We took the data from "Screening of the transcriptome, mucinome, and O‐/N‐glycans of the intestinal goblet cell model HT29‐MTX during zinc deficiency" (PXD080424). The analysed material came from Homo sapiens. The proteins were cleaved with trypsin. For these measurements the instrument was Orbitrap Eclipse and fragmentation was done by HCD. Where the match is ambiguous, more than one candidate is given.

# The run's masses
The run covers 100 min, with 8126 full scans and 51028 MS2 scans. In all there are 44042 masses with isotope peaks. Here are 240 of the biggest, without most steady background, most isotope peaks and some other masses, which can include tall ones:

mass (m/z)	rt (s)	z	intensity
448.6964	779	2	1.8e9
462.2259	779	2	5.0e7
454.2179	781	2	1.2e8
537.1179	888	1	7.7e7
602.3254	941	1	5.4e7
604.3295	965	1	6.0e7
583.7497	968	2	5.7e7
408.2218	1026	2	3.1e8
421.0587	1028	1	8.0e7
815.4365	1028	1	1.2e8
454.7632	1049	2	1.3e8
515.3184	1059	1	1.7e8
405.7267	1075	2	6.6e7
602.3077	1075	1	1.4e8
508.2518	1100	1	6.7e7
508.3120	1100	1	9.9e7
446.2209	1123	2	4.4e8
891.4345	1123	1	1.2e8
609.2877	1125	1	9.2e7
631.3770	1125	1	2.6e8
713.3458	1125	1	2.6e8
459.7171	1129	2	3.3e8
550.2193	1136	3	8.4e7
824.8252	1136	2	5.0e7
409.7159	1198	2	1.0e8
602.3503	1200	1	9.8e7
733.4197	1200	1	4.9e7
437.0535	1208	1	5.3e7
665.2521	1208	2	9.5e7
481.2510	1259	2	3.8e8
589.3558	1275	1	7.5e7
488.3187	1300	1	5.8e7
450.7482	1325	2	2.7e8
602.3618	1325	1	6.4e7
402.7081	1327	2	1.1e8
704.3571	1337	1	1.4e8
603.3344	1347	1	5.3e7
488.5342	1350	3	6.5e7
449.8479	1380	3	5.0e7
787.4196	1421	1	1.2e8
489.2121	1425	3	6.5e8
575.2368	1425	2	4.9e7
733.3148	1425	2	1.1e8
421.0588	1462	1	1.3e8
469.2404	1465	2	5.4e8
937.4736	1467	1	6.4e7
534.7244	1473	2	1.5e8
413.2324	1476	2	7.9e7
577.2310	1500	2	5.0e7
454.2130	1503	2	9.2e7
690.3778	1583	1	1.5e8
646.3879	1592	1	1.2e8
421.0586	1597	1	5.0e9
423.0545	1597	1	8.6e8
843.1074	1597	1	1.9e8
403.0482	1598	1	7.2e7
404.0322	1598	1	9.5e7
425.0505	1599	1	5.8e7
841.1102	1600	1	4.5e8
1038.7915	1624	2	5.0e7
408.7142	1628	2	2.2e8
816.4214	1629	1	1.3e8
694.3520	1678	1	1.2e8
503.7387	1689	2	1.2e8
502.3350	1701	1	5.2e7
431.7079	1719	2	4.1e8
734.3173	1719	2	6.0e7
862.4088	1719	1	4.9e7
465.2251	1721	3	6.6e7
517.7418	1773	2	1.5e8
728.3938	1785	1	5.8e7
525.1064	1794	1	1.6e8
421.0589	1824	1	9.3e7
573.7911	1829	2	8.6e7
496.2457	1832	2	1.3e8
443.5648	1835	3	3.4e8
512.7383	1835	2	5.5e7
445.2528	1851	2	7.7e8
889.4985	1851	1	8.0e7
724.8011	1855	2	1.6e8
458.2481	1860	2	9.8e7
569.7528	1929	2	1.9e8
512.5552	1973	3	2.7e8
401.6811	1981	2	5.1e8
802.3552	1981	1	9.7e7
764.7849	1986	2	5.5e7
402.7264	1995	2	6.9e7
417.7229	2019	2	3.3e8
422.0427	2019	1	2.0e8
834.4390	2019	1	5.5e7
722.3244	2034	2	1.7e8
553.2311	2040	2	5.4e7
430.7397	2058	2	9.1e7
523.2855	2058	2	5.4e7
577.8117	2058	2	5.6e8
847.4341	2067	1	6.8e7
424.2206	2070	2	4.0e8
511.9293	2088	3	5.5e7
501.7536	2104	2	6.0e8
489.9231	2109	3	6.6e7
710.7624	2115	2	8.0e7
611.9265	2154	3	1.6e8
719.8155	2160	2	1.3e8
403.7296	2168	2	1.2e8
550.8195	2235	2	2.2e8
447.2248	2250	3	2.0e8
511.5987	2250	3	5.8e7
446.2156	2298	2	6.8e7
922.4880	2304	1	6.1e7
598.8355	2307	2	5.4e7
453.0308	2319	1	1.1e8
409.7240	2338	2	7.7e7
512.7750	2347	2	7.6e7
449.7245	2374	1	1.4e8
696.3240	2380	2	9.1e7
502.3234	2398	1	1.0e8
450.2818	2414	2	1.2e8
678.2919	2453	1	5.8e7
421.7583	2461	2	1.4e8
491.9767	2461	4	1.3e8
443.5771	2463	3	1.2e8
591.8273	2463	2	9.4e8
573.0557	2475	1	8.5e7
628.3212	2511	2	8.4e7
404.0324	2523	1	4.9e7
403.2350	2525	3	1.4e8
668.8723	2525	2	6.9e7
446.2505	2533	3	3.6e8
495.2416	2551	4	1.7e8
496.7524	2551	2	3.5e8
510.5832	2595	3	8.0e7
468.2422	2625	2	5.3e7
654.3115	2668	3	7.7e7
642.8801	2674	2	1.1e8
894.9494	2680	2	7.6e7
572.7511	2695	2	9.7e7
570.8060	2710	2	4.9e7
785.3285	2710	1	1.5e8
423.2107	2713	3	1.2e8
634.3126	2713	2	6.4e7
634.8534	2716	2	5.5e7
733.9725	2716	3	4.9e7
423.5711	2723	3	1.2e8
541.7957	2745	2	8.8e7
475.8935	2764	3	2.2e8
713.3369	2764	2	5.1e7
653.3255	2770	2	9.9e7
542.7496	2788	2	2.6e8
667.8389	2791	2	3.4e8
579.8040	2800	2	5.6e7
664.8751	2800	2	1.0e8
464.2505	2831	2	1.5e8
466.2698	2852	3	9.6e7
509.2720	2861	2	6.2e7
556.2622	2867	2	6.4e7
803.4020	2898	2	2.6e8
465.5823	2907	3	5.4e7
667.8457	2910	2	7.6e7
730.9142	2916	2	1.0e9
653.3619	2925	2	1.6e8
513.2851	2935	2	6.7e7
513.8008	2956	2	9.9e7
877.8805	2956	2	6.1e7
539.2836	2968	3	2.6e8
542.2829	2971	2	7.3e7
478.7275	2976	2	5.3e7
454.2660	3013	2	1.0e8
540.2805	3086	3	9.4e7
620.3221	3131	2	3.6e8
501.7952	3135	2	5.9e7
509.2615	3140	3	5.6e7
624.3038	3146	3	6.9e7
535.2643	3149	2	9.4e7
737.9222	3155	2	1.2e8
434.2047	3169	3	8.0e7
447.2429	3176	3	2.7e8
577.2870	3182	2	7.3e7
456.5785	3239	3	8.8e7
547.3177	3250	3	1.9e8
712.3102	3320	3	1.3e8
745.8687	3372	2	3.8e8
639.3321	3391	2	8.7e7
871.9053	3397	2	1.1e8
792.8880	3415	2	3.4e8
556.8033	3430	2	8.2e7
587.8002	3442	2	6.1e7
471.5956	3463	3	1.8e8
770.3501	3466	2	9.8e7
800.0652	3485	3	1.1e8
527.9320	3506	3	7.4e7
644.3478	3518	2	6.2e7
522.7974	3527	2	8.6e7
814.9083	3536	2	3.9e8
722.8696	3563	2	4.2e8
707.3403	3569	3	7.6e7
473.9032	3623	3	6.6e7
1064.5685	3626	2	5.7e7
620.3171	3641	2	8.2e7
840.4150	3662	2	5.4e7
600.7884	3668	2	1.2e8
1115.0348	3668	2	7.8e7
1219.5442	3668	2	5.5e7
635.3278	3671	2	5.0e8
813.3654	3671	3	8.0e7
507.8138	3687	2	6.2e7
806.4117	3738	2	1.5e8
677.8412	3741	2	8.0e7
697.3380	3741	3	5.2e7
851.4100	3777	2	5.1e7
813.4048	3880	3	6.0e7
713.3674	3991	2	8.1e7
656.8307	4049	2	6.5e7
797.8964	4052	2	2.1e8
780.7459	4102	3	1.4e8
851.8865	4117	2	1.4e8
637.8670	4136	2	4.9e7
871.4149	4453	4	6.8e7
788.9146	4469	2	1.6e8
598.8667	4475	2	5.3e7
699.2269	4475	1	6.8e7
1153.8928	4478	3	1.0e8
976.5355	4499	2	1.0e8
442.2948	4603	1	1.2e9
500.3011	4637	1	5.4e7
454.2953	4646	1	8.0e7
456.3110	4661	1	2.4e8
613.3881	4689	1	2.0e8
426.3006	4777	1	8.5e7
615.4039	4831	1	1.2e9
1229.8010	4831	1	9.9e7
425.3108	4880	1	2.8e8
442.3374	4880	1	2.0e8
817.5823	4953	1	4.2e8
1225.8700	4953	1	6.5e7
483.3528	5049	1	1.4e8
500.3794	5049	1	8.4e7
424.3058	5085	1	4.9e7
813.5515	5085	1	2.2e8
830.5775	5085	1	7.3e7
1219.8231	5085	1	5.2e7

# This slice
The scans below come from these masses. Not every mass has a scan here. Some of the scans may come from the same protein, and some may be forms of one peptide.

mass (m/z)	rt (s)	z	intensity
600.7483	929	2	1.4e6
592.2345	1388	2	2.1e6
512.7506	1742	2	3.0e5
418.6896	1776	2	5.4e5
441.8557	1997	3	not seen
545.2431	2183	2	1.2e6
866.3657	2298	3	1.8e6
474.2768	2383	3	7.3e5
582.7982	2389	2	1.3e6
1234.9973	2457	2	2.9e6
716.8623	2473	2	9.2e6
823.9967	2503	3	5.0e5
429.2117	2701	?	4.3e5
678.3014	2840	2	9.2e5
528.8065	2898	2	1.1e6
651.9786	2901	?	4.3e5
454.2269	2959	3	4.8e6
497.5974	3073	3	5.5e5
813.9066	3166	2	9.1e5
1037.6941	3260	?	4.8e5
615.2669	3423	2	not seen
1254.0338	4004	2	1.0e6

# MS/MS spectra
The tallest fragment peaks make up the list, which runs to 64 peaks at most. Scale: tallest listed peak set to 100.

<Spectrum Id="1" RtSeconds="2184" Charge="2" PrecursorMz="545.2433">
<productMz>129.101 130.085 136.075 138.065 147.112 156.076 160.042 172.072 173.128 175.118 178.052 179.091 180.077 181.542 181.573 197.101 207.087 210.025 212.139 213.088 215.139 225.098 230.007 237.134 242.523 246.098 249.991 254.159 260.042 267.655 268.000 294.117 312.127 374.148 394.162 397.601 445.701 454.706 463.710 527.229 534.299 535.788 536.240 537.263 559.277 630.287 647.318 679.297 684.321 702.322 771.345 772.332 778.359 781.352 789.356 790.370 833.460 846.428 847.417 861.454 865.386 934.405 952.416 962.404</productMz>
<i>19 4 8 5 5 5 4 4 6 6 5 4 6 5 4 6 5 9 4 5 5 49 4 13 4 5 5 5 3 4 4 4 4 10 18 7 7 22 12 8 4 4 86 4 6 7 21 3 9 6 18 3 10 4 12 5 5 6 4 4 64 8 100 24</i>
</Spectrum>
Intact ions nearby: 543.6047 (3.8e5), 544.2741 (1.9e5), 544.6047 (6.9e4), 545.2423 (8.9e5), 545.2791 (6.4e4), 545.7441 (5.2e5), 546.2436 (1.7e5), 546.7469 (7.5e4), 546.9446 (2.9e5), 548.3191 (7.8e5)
Putative peptide: HSSMPRPDY 0.99
From: Mucin-13 (MUC13, Q9H3R2)
Fragment annotation: {"394.162": "y3", "647.318": "y5", "778.359": "y6", "865.386": "y7", "952.416": "y8", "225.098": "b2", "312.127": "b3", "454.706": "b8^2", "630.287": "y5-17", "934.405": "y8-18", "207.087": "b2-18", "294.117": "b3-18", "679.297": "b6-17", "445.701": "b8-18^2", "197.101": "a2", "536.240": "parent-18^2", "213.088": "internal-PD", "254.159": "internal-PR", "136.075": "Y immonium"}

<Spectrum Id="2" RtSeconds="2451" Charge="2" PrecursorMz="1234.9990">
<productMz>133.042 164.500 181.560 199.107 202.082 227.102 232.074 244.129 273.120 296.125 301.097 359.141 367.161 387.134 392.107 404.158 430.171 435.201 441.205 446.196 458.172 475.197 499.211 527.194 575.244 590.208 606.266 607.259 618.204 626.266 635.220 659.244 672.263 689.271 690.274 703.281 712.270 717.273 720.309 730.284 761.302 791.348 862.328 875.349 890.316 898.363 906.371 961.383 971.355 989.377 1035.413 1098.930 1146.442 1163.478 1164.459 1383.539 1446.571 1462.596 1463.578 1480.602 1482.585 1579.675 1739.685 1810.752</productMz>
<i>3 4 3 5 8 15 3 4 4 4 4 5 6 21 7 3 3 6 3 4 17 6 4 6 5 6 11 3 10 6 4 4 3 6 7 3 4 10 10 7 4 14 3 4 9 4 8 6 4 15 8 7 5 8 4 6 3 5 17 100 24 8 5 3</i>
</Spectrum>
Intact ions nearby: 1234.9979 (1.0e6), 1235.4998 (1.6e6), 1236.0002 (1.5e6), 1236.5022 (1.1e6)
Putative peptide: SGGAPEC[+57.0215]AC[+57.0215]VPGYQEDANGNC[+57.0215]QK 0.99
From: Mucin-13 (MUC13, Q9H3R2)
Fragment annotation: {"435.201": "y3", "606.266": "y5", "720.309": "y6", "791.348": "y7", "906.371": "y8", "1035.413": "y9", "1163.478": "y10", "1383.539": "y12", "1480.602": "y13", "1579.675": "y14", "1739.685": "y15", "1810.752": "y16", "1098.930": "y19^2", "202.082": "b3", "273.120": "b4", "499.211": "b6", "659.244": "b7", "730.284": "b8", "890.316": "b9", "989.377": "b10", "703.281": "y6-17", "1146.442": "y10-17", "1462.596": "y13-18", "1463.578": "y13-17", "712.270": "b8-18", "971.355": "b10-18", "961.383": "a10", "199.107": "internal-PE-28", "227.102": "internal-PE", "232.074": "internal-C[+57.0215]A", "387.134": "internal-PEC[+57.0215]", "392.107": "internal-C[+57.0215]AC[+57.0215]", "458.172": "internal-APEC[+57.0215]", "575.244": "internal-PGYQE", "618.204": "internal-PEC[+57.0215]AC[+57.0215]", "690.274": "internal-PGYQED", "717.273": "internal-PEC[+57.0215]AC[+57.0215]V", "133.042": "C(cam) immonium"}

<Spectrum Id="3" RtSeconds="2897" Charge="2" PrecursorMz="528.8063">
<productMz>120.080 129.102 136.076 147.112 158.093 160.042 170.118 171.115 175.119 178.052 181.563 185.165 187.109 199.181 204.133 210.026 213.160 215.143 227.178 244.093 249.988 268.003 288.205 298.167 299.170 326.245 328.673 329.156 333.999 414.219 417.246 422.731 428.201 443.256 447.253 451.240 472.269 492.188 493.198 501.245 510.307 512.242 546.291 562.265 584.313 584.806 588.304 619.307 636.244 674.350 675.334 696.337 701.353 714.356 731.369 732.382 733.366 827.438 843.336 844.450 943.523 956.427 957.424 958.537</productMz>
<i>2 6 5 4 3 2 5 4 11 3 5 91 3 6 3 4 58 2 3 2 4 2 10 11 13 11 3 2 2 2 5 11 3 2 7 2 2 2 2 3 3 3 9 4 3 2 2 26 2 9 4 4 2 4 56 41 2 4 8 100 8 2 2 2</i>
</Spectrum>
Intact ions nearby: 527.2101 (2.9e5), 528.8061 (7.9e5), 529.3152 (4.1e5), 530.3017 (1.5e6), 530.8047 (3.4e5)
Putative peptide: LVLGQEELR 0.99
From: Chondroitin sulfate proteoglycan 4 (CSPG4, Q6UVK1)
Fragment annotation: {"175.119": "y1", "288.205": "y2", "417.246": "y3", "546.291": "y4", "674.350": "y5", "731.369": "y6", "844.450": "y7", "422.731": "y7^2", "943.523": "y8", "472.269": "y8^2", "213.160": "b2", "326.245": "b3", "158.093": "y1-17", "328.673": "y5-18^2", "827.438": "y7-17", "414.219": "y7-17^2", "185.165": "a2", "171.115": "internal-LG", "299.170": "internal-LGQ"}

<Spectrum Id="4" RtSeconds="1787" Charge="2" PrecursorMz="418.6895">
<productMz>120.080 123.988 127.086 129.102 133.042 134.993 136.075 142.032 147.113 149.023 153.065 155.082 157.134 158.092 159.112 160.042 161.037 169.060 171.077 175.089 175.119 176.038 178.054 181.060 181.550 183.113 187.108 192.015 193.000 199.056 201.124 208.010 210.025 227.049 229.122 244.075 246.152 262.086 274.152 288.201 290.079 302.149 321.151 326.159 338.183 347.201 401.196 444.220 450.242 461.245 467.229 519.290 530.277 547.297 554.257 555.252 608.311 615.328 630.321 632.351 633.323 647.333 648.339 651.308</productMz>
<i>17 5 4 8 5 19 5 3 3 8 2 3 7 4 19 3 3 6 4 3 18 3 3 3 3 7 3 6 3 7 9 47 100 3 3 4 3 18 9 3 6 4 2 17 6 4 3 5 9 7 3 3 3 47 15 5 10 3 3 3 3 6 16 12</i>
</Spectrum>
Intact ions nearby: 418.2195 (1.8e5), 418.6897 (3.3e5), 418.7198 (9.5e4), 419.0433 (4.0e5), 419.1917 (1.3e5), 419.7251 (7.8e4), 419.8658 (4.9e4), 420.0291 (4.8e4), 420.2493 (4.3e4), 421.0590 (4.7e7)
Putative peptide: C[+57.0215]EPGFAR 0.90
From: Trem-like transcript 2 protein (TREML2, Q5T2D2)
Fragment annotation: {"175.119": "y1", "246.152": "y2", "450.242": "y4", "547.297": "y5", "274.152": "y5^2", "290.079": "b2", "158.092": "y1-17", "530.277": "y5-17", "133.042": "a1", "262.086": "a2", "302.149": "internal-PGF", "120.080": "F immonium"}

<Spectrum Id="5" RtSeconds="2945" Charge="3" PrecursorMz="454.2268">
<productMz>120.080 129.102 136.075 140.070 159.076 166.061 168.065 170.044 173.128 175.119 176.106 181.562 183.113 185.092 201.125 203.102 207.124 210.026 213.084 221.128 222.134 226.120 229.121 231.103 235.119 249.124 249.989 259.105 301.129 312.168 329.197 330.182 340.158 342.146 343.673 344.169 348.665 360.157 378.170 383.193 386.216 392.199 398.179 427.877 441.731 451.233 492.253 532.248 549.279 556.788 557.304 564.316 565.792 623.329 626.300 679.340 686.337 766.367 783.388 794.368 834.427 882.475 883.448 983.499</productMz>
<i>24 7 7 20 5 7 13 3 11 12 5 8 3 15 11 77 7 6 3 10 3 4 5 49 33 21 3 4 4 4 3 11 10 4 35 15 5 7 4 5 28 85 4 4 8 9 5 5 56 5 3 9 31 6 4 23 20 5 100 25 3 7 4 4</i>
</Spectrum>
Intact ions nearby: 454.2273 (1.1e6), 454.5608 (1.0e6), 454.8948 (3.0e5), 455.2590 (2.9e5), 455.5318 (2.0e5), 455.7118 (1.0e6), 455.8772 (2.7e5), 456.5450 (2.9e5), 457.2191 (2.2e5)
Putative peptide: FTETRKM[+15.9949]FER 0.90
From: Neurabin-1 (PPP1R9A, Q9ULJ8)
Fragment annotation: {"175.119": "y1", "451.233": "y3", "226.120": "y3^2", "882.475": "y6", "441.731": "y6^2", "983.499": "y7", "492.253": "y7^2", "556.788": "y8^2", "249.124": "b2", "378.170": "b3", "360.157": "b3-18", "221.128": "a2", "120.080": "F immonium"}

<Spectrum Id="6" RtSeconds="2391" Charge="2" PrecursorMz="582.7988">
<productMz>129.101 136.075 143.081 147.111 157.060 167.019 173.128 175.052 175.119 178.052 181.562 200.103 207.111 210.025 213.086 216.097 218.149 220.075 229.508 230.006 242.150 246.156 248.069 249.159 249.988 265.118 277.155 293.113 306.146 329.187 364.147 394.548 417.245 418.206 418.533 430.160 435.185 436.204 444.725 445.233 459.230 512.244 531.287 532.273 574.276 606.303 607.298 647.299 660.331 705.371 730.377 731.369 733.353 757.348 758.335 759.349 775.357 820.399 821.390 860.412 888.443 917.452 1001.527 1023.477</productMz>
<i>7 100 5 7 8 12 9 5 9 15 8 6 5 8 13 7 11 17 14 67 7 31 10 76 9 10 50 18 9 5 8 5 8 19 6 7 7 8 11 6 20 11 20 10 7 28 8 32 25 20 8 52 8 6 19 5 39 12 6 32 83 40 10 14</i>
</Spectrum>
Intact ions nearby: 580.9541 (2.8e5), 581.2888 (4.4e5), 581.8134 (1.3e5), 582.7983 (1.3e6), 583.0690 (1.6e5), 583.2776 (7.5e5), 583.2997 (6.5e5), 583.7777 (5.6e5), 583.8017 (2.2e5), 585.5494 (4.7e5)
Putative peptide: YLLQDDAQAK 0.99
From: Trem-like transcript 2 protein (TREML2, Q5T2D2)
Fragment annotation: {"147.111": "y1", "218.149": "y2", "417.245": "y4", "532.273": "y5", "647.299": "y6", "775.357": "y7", "888.443": "y8", "444.725": "y8^2", "1001.527": "y9", "277.155": "b2", "129.101": "y1-18", "757.348": "y7-18", "758.335": "y7-17", "249.159": "a2", "200.103": "internal-AQ", "242.150": "internal-LQ", "136.075": "Y immonium"}
Probably co-isolated: AAYEAELGDAR, 2+, precursor 583.28. Ions: b2 143.081, y1 175.119, y2 246.156, b3 306.146, y4 418.206, b4 435.185, y5 531.287, y6 660.331, y7 731.369, y8 860.412, y9 1023.477

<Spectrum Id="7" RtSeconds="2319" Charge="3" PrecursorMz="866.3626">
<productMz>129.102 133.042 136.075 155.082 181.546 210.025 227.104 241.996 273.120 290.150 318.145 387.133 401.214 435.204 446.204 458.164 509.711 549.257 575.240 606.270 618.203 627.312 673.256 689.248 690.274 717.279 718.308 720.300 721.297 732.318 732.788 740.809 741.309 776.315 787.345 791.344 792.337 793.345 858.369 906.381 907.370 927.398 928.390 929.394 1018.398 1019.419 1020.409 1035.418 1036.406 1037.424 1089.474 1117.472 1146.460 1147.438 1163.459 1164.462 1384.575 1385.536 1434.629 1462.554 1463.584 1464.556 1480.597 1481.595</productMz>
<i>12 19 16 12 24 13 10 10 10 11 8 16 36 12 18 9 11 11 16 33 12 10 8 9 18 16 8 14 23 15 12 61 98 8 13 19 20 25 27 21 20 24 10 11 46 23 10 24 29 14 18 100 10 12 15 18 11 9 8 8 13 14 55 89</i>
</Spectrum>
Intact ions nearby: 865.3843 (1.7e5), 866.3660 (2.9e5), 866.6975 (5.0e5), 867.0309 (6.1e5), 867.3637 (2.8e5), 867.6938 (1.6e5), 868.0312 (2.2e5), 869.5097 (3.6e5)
Relative to scan 2, this peptide measures about 128.08 Da heavier. Recurring here: that scan's y3, y5, y6, y7, y8, y9, y10 and y13. Shifted by that mass: scan 2's b7 to 787.345 (b8 here), b8 to 858.369 (b9 here), b9 to 1018.398 (b10 here), b10 to 1117.472 (b11 here).
Putative peptide: KSGGAPEC[+57.0215]AC[+57.0215]VPGYQEDANGNC[+57.0215]QK 0.99
From: Mucin-13 (MUC13, Q9H3R2)
Fragment annotation: {"435.204": "y3", "606.270": "y5", "720.300": "y6", "791.344": "y7", "906.381": "y8", "1035.418": "y9", "1163.459": "y10", "1480.597": "y13", "740.809": "y13^2", "401.214": "b5", "627.312": "b7", "787.345": "b8", "858.369": "b9", "1018.398": "b10", "509.711": "b10^2", "1117.472": "b11", "1434.629": "b14", "129.102": "y1-18", "1146.460": "y10-17", "1463.584": "y13-17", "1089.474": "a11", "155.082": "internal-PG", "227.104": "internal-PE", "273.120": "internal-SGGA", "318.145": "internal-PGY", "387.133": "internal-PEC[+57.0215]", "446.204": "internal-PGYQ", "618.203": "internal-PEC[+57.0215]AC[+57.0215]", "690.274": "internal-PGYQED", "133.042": "C(cam) immonium", "136.075": "Y immonium", "741.309": "y13^2 iso1", "1164.462": "y10 iso1", "1481.595": "y13 iso1"}

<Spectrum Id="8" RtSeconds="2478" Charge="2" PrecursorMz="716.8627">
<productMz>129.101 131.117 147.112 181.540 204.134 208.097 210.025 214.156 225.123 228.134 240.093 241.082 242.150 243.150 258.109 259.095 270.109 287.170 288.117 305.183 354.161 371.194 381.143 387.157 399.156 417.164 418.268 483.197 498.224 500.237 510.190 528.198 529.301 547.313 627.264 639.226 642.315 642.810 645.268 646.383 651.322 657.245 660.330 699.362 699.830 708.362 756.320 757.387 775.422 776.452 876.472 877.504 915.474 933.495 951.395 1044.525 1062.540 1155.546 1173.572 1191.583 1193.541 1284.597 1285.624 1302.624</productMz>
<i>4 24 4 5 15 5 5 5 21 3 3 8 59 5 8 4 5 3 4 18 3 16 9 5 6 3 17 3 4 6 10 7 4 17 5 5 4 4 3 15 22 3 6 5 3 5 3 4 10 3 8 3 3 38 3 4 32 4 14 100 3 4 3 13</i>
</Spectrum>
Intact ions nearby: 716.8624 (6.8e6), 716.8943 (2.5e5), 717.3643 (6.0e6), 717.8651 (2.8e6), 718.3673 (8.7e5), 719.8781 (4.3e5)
Putative peptide: IQEEGTEVELTGK 0.99
From: Alpha-2-macroglobulin (A2M, Q7SIH1, Bos taurus), a common contaminant
Fragment annotation: {"147.112": "y1", "204.134": "y2", "305.183": "y3", "418.268": "y4", "547.313": "y5", "646.383": "y6", "775.422": "y7", "876.472": "y8", "933.495": "y9", "1062.540": "y10", "1191.583": "y11", "660.330": "y12^2", "242.150": "b2", "371.194": "b3", "500.237": "b4", "287.170": "y3-18", "529.301": "y5-18", "915.474": "y9-18", "1044.525": "y10-18", "1173.572": "y11-18", "1302.624": "y12-17", "651.322": "y12-18^2", "225.123": "b2-17", "354.161": "b3-17", "214.156": "a2", "708.362": "parent-17^2", "241.082": "internal-EE-18", "258.109": "internal-QE", "259.095": "internal-EE", "417.164": "internal-EEGT"}

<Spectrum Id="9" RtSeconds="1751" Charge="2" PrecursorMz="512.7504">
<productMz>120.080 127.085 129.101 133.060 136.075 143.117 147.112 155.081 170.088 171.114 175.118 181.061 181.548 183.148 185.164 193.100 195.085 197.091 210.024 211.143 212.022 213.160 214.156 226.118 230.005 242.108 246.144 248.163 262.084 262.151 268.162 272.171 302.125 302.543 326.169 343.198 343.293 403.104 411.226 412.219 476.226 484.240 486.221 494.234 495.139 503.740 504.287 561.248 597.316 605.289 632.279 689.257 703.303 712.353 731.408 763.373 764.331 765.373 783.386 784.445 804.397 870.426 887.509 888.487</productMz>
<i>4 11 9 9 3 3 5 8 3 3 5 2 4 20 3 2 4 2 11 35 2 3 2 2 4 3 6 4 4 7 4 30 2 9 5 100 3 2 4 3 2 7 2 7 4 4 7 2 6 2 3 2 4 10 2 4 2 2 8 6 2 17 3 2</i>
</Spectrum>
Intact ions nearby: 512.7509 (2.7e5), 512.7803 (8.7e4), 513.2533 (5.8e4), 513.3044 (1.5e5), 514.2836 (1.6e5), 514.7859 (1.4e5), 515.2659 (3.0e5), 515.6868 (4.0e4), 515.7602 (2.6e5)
Putative peptide: GPSADSVYTK 0.99
From: Trem-like transcript 2 protein (TREML2, Q5T2D2)
Fragment annotation: {"147.112": "y1", "248.163": "y2", "411.226": "y3", "597.316": "y5", "712.353": "y6", "783.386": "y7", "870.426": "y8", "484.240": "y9^2", "155.081": "b2", "129.101": "y1-18", "765.373": "y7-18", "127.085": "a2", "503.740": "parent-18^2", "136.075": "Y immonium"}

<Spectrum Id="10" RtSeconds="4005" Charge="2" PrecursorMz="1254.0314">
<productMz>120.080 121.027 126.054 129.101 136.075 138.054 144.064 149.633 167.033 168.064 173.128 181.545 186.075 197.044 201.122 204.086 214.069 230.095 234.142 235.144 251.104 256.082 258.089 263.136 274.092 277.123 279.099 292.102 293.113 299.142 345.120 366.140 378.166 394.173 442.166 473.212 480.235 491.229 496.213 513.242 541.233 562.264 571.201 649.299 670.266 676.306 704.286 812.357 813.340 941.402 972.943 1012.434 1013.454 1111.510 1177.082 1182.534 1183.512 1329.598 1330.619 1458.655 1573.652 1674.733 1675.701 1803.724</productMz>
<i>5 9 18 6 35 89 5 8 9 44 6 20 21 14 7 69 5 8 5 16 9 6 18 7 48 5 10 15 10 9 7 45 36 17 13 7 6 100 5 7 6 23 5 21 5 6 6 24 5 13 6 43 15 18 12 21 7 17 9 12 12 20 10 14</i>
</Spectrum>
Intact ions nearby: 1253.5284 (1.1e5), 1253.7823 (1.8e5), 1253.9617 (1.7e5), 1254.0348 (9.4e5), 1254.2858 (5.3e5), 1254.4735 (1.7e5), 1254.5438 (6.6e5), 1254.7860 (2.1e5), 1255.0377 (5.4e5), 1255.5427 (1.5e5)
Putative peptide: VYDYYETDEFAVAEYSAPC[+57.0215]SK 0.99
From: Alpha-2-macroglobulin (A2M, Q7SIH1, Bos taurus), a common contaminant
Fragment annotation: {"234.142": "y2", "394.173": "y3", "491.229": "y4", "562.264": "y5", "649.299": "y6", "812.357": "y7", "941.402": "y8", "1012.434": "y9", "1111.510": "y10", "1182.534": "y11", "1329.598": "y12", "1458.655": "y13", "1674.733": "y15", "263.136": "b2", "378.166": "b3", "541.233": "b4", "704.286": "b5", "129.101": "y1-18", "473.212": "y4-18", "235.144": "a2", "230.095": "internal-PC[+57.0215]-28", "251.104": "internal-YS", "258.089": "internal-PC[+57.0215]", "279.099": "internal-YD", "293.113": "internal-YE", "345.120": "internal-PC[+57.0215]S", "571.201": "internal-DYYE", "120.080": "F immonium", "136.075": "Y immonium"}

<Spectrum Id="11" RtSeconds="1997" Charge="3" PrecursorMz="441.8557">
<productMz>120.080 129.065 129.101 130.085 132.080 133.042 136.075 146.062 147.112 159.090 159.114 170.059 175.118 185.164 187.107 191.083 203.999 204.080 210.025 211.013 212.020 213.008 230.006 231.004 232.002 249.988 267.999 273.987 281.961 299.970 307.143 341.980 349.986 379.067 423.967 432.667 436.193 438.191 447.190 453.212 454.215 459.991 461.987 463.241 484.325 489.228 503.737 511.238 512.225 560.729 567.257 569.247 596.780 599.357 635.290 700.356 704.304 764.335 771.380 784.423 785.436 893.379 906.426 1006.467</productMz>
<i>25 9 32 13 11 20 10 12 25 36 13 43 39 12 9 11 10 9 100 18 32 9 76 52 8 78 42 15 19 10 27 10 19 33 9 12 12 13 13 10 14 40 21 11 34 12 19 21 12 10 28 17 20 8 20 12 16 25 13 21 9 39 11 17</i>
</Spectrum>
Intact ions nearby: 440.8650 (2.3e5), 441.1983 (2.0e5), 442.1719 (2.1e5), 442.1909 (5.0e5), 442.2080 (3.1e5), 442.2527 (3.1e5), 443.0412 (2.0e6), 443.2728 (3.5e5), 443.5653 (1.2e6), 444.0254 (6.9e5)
Putative peptide: WC[+57.0215]ATTHNYDR 0.90
From: Hepatocyte growth factor activator serine protease (HGFAC, Q04756)
Fragment annotation: {"175.118": "y1", "453.212": "y3", "567.257": "y4", "704.304": "y5", "906.426": "y7", "489.228": "y8^2", "569.247": "y9^2", "436.193": "y3-17", "560.729": "y9-17^2", "136.075": "Y immonium", "159.090": "W immonium"}

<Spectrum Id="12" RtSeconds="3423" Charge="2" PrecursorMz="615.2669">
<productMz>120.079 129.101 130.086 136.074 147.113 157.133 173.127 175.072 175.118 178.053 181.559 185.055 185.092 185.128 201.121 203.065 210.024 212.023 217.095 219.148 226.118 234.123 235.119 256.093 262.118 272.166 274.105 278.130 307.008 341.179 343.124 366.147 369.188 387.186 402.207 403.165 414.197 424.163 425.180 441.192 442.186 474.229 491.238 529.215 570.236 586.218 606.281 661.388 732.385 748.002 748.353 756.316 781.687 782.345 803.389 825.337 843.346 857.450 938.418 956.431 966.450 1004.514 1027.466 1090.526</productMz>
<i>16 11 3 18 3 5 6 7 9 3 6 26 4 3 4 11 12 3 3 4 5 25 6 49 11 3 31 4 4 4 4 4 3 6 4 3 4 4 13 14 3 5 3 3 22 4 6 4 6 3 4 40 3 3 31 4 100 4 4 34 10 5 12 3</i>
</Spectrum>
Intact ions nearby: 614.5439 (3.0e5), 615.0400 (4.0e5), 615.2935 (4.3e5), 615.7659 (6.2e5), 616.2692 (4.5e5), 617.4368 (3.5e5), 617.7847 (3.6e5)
Putative peptide: DSALSWEYCR 0.99
From: Hepatocyte growth factor activator serine protease (HGFAC, Q04756)
Fragment annotation: {"175.118": "y1", "278.130": "y2", "441.192": "y3", "570.236": "y4", "756.316": "y5", "843.346": "y6", "956.431": "y7", "1027.466": "y8", "203.065": "b2", "274.105": "b3", "387.186": "b4", "424.163": "y3-17", "825.337": "y6-18", "938.418": "y7-18", "185.055": "b2-18", "256.093": "b3-18", "175.072": "a2", "157.133": "internal-AL-28", "185.128": "internal-AL", "403.165": "internal-SWE", "136.074": "Y immonium"}

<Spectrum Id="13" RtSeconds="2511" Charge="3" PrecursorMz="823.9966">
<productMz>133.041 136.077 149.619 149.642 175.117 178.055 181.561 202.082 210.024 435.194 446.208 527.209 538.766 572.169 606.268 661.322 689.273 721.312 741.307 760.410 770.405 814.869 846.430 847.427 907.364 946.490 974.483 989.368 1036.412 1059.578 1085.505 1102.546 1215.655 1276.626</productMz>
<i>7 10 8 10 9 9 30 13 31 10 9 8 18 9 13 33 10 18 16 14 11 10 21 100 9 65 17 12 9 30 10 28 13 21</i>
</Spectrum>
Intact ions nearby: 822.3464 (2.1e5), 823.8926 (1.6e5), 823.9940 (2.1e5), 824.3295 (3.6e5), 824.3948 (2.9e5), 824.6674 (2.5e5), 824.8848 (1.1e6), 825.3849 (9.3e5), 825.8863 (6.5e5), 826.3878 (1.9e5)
Compared with scan 2, this peptide measures about 0.98 Da heavier. The peaks in common include that scan's b3, b10, y3 and y5. Moved by the same mass: scan 2's y8 to 907.364, y9 to 1036.412.
Putative peptide: SGGAPEC[+57.0215]AC[+57.0215]VPGYQEDAN[+0.9840]GNC[+57.0215]QK 0.85; else anything else 0.15
From: Mucin-13 (MUC13, Q9H3R2)
Fragment annotation: {"435.194": "y3", "606.268": "y5", "907.364": "y8", "1036.412": "y9", "741.307": "y13^2", "202.082": "b3", "989.368": "b10", "136.077": "Y immonium"}

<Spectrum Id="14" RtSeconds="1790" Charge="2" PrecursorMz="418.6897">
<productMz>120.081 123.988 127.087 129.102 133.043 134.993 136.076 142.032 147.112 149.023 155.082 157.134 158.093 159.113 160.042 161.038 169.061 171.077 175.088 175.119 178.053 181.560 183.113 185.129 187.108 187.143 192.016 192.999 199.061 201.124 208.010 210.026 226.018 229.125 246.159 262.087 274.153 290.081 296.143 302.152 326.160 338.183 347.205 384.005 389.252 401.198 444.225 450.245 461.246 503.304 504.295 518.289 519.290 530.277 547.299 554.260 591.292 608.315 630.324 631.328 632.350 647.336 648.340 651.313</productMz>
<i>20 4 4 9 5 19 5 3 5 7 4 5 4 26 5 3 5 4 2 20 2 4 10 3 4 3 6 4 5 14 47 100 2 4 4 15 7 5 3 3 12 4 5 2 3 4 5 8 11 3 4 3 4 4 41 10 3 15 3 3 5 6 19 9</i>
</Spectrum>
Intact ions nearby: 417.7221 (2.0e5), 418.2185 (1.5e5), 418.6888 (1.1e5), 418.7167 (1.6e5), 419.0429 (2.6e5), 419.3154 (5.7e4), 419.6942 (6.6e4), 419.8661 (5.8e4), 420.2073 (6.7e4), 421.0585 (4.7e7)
The same precursor as scan 4 and at about the same time. The peaks in common include scan 4's b2, y1, y2, y4, y5 and y5^2.
Putative peptide: C[+57.0215]EPGFAR 0.90
From: Trem-like transcript 2 protein (TREML2, Q5T2D2)
Fragment annotation: {"175.119": "y1", "246.159": "y2", "450.245": "y4", "547.299": "y5", "274.153": "y5^2", "290.081": "b2", "158.093": "y1-17", "530.277": "y5-17", "133.043": "a1", "262.087": "a2", "302.152": "internal-PGF", "120.081": "F immonium"}

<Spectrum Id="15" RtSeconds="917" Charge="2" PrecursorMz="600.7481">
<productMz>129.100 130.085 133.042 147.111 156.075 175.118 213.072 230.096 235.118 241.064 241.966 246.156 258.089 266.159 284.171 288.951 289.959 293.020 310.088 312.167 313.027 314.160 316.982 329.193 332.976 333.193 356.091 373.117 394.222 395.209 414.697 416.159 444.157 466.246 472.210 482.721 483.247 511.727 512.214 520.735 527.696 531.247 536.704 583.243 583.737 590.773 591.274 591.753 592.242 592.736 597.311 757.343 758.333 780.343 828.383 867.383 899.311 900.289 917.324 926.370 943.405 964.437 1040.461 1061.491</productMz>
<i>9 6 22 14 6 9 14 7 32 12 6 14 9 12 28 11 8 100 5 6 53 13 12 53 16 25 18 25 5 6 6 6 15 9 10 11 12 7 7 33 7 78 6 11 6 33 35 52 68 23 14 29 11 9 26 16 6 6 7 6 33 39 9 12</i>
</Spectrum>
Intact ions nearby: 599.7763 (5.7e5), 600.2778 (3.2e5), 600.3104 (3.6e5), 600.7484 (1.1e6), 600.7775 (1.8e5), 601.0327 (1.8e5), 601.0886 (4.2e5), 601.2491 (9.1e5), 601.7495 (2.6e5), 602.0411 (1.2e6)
Putative peptide: C[+57.0215]PDAC[+57.0215]NAQHK 0.99
From: Mucin-13 (MUC13, Q9H3R2)
Fragment annotation: {"147.111": "y1", "284.171": "y2", "597.311": "y5", "757.343": "y6", "828.383": "y7", "414.697": "y7^2", "943.405": "y8", "472.210": "y8^2", "1040.461": "y9", "520.735": "y9^2", "258.089": "b2", "373.117": "b3", "444.157": "b4", "917.324": "b8", "527.696": "b9^2", "130.085": "y1-17", "266.159": "y2-18", "394.222": "y3-18", "395.209": "y3-17", "466.246": "y4-17", "926.370": "y8-17", "511.727": "y9-18^2", "512.214": "y9-17^2", "899.311": "b8-18", "900.289": "b8-17", "133.042": "a1", "230.096": "a2", "416.159": "a4", "591.753": "parent-18^2", "592.242": "parent-17^2"}

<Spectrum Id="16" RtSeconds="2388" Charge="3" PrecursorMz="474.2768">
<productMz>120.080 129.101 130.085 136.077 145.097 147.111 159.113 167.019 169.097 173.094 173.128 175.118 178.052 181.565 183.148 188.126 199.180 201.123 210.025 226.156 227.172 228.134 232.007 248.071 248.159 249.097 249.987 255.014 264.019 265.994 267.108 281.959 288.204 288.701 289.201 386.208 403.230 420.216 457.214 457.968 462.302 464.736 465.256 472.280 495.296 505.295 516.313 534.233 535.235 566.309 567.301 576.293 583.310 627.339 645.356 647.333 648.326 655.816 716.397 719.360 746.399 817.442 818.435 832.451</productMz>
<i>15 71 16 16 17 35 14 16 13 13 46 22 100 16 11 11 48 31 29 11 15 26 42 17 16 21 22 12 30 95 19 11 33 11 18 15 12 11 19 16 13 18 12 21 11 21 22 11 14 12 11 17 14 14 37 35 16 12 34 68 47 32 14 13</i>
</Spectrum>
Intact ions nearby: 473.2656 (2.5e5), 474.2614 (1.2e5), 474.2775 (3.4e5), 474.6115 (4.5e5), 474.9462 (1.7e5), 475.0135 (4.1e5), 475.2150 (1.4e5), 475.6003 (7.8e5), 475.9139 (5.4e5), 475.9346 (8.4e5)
Putative peptide: PKPAPLTAEIQQK 0.99
From: Dipeptidyl peptidase 1 (CTSC, P53634)
Fragment annotation: {"147.111": "y1", "403.230": "y3", "516.313": "y4", "645.356": "y5", "716.397": "y6", "817.442": "y7", "226.156": "b2", "129.101": "y1-18", "130.085": "y1-17", "386.208": "y3-17", "627.339": "y5-18", "505.295": "y9-18^2"}

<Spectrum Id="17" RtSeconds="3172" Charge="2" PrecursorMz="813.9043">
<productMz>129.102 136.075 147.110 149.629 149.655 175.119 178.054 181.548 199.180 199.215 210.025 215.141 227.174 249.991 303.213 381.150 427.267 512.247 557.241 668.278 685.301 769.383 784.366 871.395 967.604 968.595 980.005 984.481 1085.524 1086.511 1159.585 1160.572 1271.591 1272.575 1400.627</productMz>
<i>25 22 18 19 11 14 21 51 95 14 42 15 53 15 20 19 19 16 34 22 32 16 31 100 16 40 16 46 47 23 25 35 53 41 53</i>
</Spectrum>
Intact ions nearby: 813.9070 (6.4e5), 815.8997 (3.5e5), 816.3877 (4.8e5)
Putative peptide: LLEGETLSVQC[+57.0215]SYK 0.99
From: Trem-like transcript 2 protein (TREML2, Q5T2D2)
Fragment annotation: {"147.110": "y1", "557.241": "y4", "685.301": "y5", "784.366": "y6", "871.395": "y7", "984.481": "y8", "1085.524": "y9", "1271.591": "y11", "1400.627": "y12", "227.174": "b2", "129.102": "y1-18", "668.278": "y5-17", "199.180": "a2", "215.141": "internal-TL", "136.075": "Y immonium"}

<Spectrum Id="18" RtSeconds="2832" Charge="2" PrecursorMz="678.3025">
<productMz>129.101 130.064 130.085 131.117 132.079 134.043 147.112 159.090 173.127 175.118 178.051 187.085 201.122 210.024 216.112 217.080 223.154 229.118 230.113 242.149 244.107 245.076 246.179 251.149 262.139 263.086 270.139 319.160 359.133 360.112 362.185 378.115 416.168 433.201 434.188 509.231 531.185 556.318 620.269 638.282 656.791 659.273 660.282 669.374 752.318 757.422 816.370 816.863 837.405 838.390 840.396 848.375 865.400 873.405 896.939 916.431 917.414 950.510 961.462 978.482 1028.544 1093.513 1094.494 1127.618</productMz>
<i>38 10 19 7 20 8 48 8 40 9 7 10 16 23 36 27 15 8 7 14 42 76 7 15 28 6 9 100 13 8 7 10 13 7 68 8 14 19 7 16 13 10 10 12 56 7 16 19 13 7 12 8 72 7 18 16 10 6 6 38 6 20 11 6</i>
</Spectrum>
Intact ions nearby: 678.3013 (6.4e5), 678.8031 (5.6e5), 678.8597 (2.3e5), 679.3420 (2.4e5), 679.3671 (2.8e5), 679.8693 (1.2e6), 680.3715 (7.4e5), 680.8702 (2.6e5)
Putative peptide: HIEEENLIDED 0.99
From: Mucin-13 (MUC13, Q9H3R2)
Fragment annotation: {"134.043": "y1", "263.086": "y2", "378.115": "y3", "251.149": "b2", "509.231": "b4", "638.282": "b5", "752.318": "b6", "865.400": "b7", "433.201": "b7^2", "978.482": "b8", "1093.513": "b9", "245.076": "y2-18", "362.185": "b3-18", "620.269": "b5-18", "848.375": "b7-17", "961.462": "b8-17", "223.154": "a2", "837.405": "a7"}

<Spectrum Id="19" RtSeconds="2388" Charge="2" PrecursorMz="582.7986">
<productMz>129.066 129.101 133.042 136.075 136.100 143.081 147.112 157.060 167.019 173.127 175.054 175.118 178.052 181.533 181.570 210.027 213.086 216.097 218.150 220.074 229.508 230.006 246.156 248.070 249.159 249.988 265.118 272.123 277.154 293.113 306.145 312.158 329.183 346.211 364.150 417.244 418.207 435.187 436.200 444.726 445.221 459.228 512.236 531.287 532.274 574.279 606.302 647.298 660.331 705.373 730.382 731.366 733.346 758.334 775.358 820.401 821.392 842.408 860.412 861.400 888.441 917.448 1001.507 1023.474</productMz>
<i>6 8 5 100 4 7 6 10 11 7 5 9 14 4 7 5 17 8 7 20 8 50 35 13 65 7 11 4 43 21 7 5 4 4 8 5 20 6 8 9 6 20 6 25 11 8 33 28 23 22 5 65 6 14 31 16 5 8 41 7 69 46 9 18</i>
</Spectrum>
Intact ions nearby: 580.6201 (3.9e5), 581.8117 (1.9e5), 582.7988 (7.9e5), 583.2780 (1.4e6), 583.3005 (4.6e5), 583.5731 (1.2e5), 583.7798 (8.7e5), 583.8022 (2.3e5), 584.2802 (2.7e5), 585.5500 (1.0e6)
The same precursor as scan 6 and at about the same time. Recurring here: scan 6's y2, y4, y5, y6, y7, y8, y8^2 and y9.
Putative peptide: YLLQDDAQAK 0.99
From: Trem-like transcript 2 protein (TREML2, Q5T2D2)
Fragment annotation: {"147.112": "y1", "218.150": "y2", "346.211": "y3", "417.244": "y4", "532.274": "y5", "647.298": "y6", "775.358": "y7", "888.441": "y8", "444.726": "y8^2", "1001.507": "y9", "277.154": "b2", "129.101": "y1-18", "329.183": "y3-17", "758.334": "y7-17", "249.159": "a2", "574.279": "parent-17^2", "136.075": "Y immonium"}
Probably co-isolated: AAYEAELGDAR, 2+, precursor 583.28. Ions: b2 143.081, y1 175.118, y2 246.156, b3 306.145, y4 418.207, b4 435.187, y5 531.287, y6 660.331, y7 731.366, y8 860.412, y9 1023.474

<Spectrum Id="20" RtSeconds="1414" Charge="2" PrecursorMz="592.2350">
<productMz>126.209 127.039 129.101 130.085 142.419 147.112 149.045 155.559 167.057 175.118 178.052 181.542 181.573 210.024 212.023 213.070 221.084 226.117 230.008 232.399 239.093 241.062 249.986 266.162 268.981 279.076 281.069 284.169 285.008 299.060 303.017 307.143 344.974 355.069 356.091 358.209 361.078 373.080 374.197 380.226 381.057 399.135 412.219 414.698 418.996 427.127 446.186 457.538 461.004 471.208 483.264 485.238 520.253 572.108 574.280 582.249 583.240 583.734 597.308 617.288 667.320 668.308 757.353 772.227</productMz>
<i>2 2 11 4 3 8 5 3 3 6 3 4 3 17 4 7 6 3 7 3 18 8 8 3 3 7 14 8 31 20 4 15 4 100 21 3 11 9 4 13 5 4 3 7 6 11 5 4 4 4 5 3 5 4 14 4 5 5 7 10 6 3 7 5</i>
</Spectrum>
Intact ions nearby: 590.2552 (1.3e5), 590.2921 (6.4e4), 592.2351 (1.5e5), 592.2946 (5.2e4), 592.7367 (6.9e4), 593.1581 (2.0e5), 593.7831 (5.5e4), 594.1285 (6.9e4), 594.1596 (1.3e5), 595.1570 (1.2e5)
Relative to scan 15, the neutral mass is about 17.03 Da lighter. The peaks in common include scan 15's y1, y2, y5, y6 and y7^2. Moved by the same mass: scan 15's b2 to 241.062, b3 to 356.091, b4 to 427.127.
Putative peptide: C[+39.9949]PDAC[+57.0215]NAQHK 0.75; else anything else 0.25
From: Mucin-13 (MUC13, Q9H3R2), if the peptide is right
Fragment annotation: {"147.112": "y1", "284.169": "y2", "483.264": "y4", "597.308": "y5", "757.353": "y6", "414.698": "y7^2", "241.062": "b2", "356.091": "b3", "427.127": "b4", "772.227": "b7", "129.101": "y1-18", "130.085": "y1-17", "266.162": "y2-18", "213.070": "a2", "583.240": "parent-18^2"}

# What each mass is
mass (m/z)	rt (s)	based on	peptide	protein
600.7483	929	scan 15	C[+57.0215]PDAC[+57.0215]NAQHK	MUC13
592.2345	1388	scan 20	C[+39.9949]PDAC[+57.0215]NAQHK (uncertain)	MUC13, if the peptide is right
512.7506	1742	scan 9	GPSADSVYTK	TREML2
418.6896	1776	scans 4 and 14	C[+57.0215]EPGFAR	TREML2
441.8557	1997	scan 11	WC[+57.0215]ATTHNYDR	HGFAC
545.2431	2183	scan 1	HSSMPRPDY	MUC13
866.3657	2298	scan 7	KSGGAPEC[+57.0215]AC[+57.0215]VPGYQEDANGNC[+57.0215]QK	MUC13
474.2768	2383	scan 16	PKPAPLTAEIQQK	CTSC
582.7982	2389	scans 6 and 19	YLLQDDAQAK	TREML2
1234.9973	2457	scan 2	SGGAPEC[+57.0215]AC[+57.0215]VPGYQEDANGNC[+57.0215]QK	MUC13
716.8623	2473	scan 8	IQEEGTEVELTGK	A2M of Bos taurus, a contaminant
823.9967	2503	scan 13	SGGAPEC[+57.0215]AC[+57.0215]VPGYQEDAN[+0.9840]GNC[+57.0215]QK	MUC13
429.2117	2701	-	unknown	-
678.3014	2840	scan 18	HIEEENLIDED	MUC13
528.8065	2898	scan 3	LVLGQEELR	CSPG4
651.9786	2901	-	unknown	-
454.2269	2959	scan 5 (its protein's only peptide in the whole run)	FTETRKM[+15.9949]FER	PPP1R9A (rests on one peptide)
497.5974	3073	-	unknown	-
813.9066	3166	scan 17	LLEGETLSVQC[+57.0215]SYK	TREML2
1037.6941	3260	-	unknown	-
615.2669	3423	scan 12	DSALSWEYCR	HGFAC
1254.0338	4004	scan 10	VYDYYETDEFAVAEYSAPC[+57.0215]SK	A2M of Bos taurus, a contaminant

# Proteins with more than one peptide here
- Scans 1, 2, 7, 13, 15 and 18: 5 peptides of Mucin-13 (MUC13, Q9H3R2). These scans cover residues 367-376, 382-405, 453-463 and 504-512 of its 512 residues. Scan 20 may belong here too.
- Scans 4, 6, 9, 14, 17 and 19: 4 peptides of Trem-like transcript 2 protein (TREML2, Q5T2D2). These scans cover residues 19-28, 31-44, 63-69 and 77-86 of its 321 residues.
- Scans 8 and 10: 2 peptides of Alpha-2-macroglobulin (A2M, Q7SIH1, Bos taurus), a common contaminant. These scans cover residues 326-338 and 1485-1505 of its 1510 residues.
- Scans 11 and 12: 2 peptides of Hepatocyte growth factor activator serine protease (HGFAC, Q04756). These scans cover residues 132-141 and 354-363 of its 655 residues.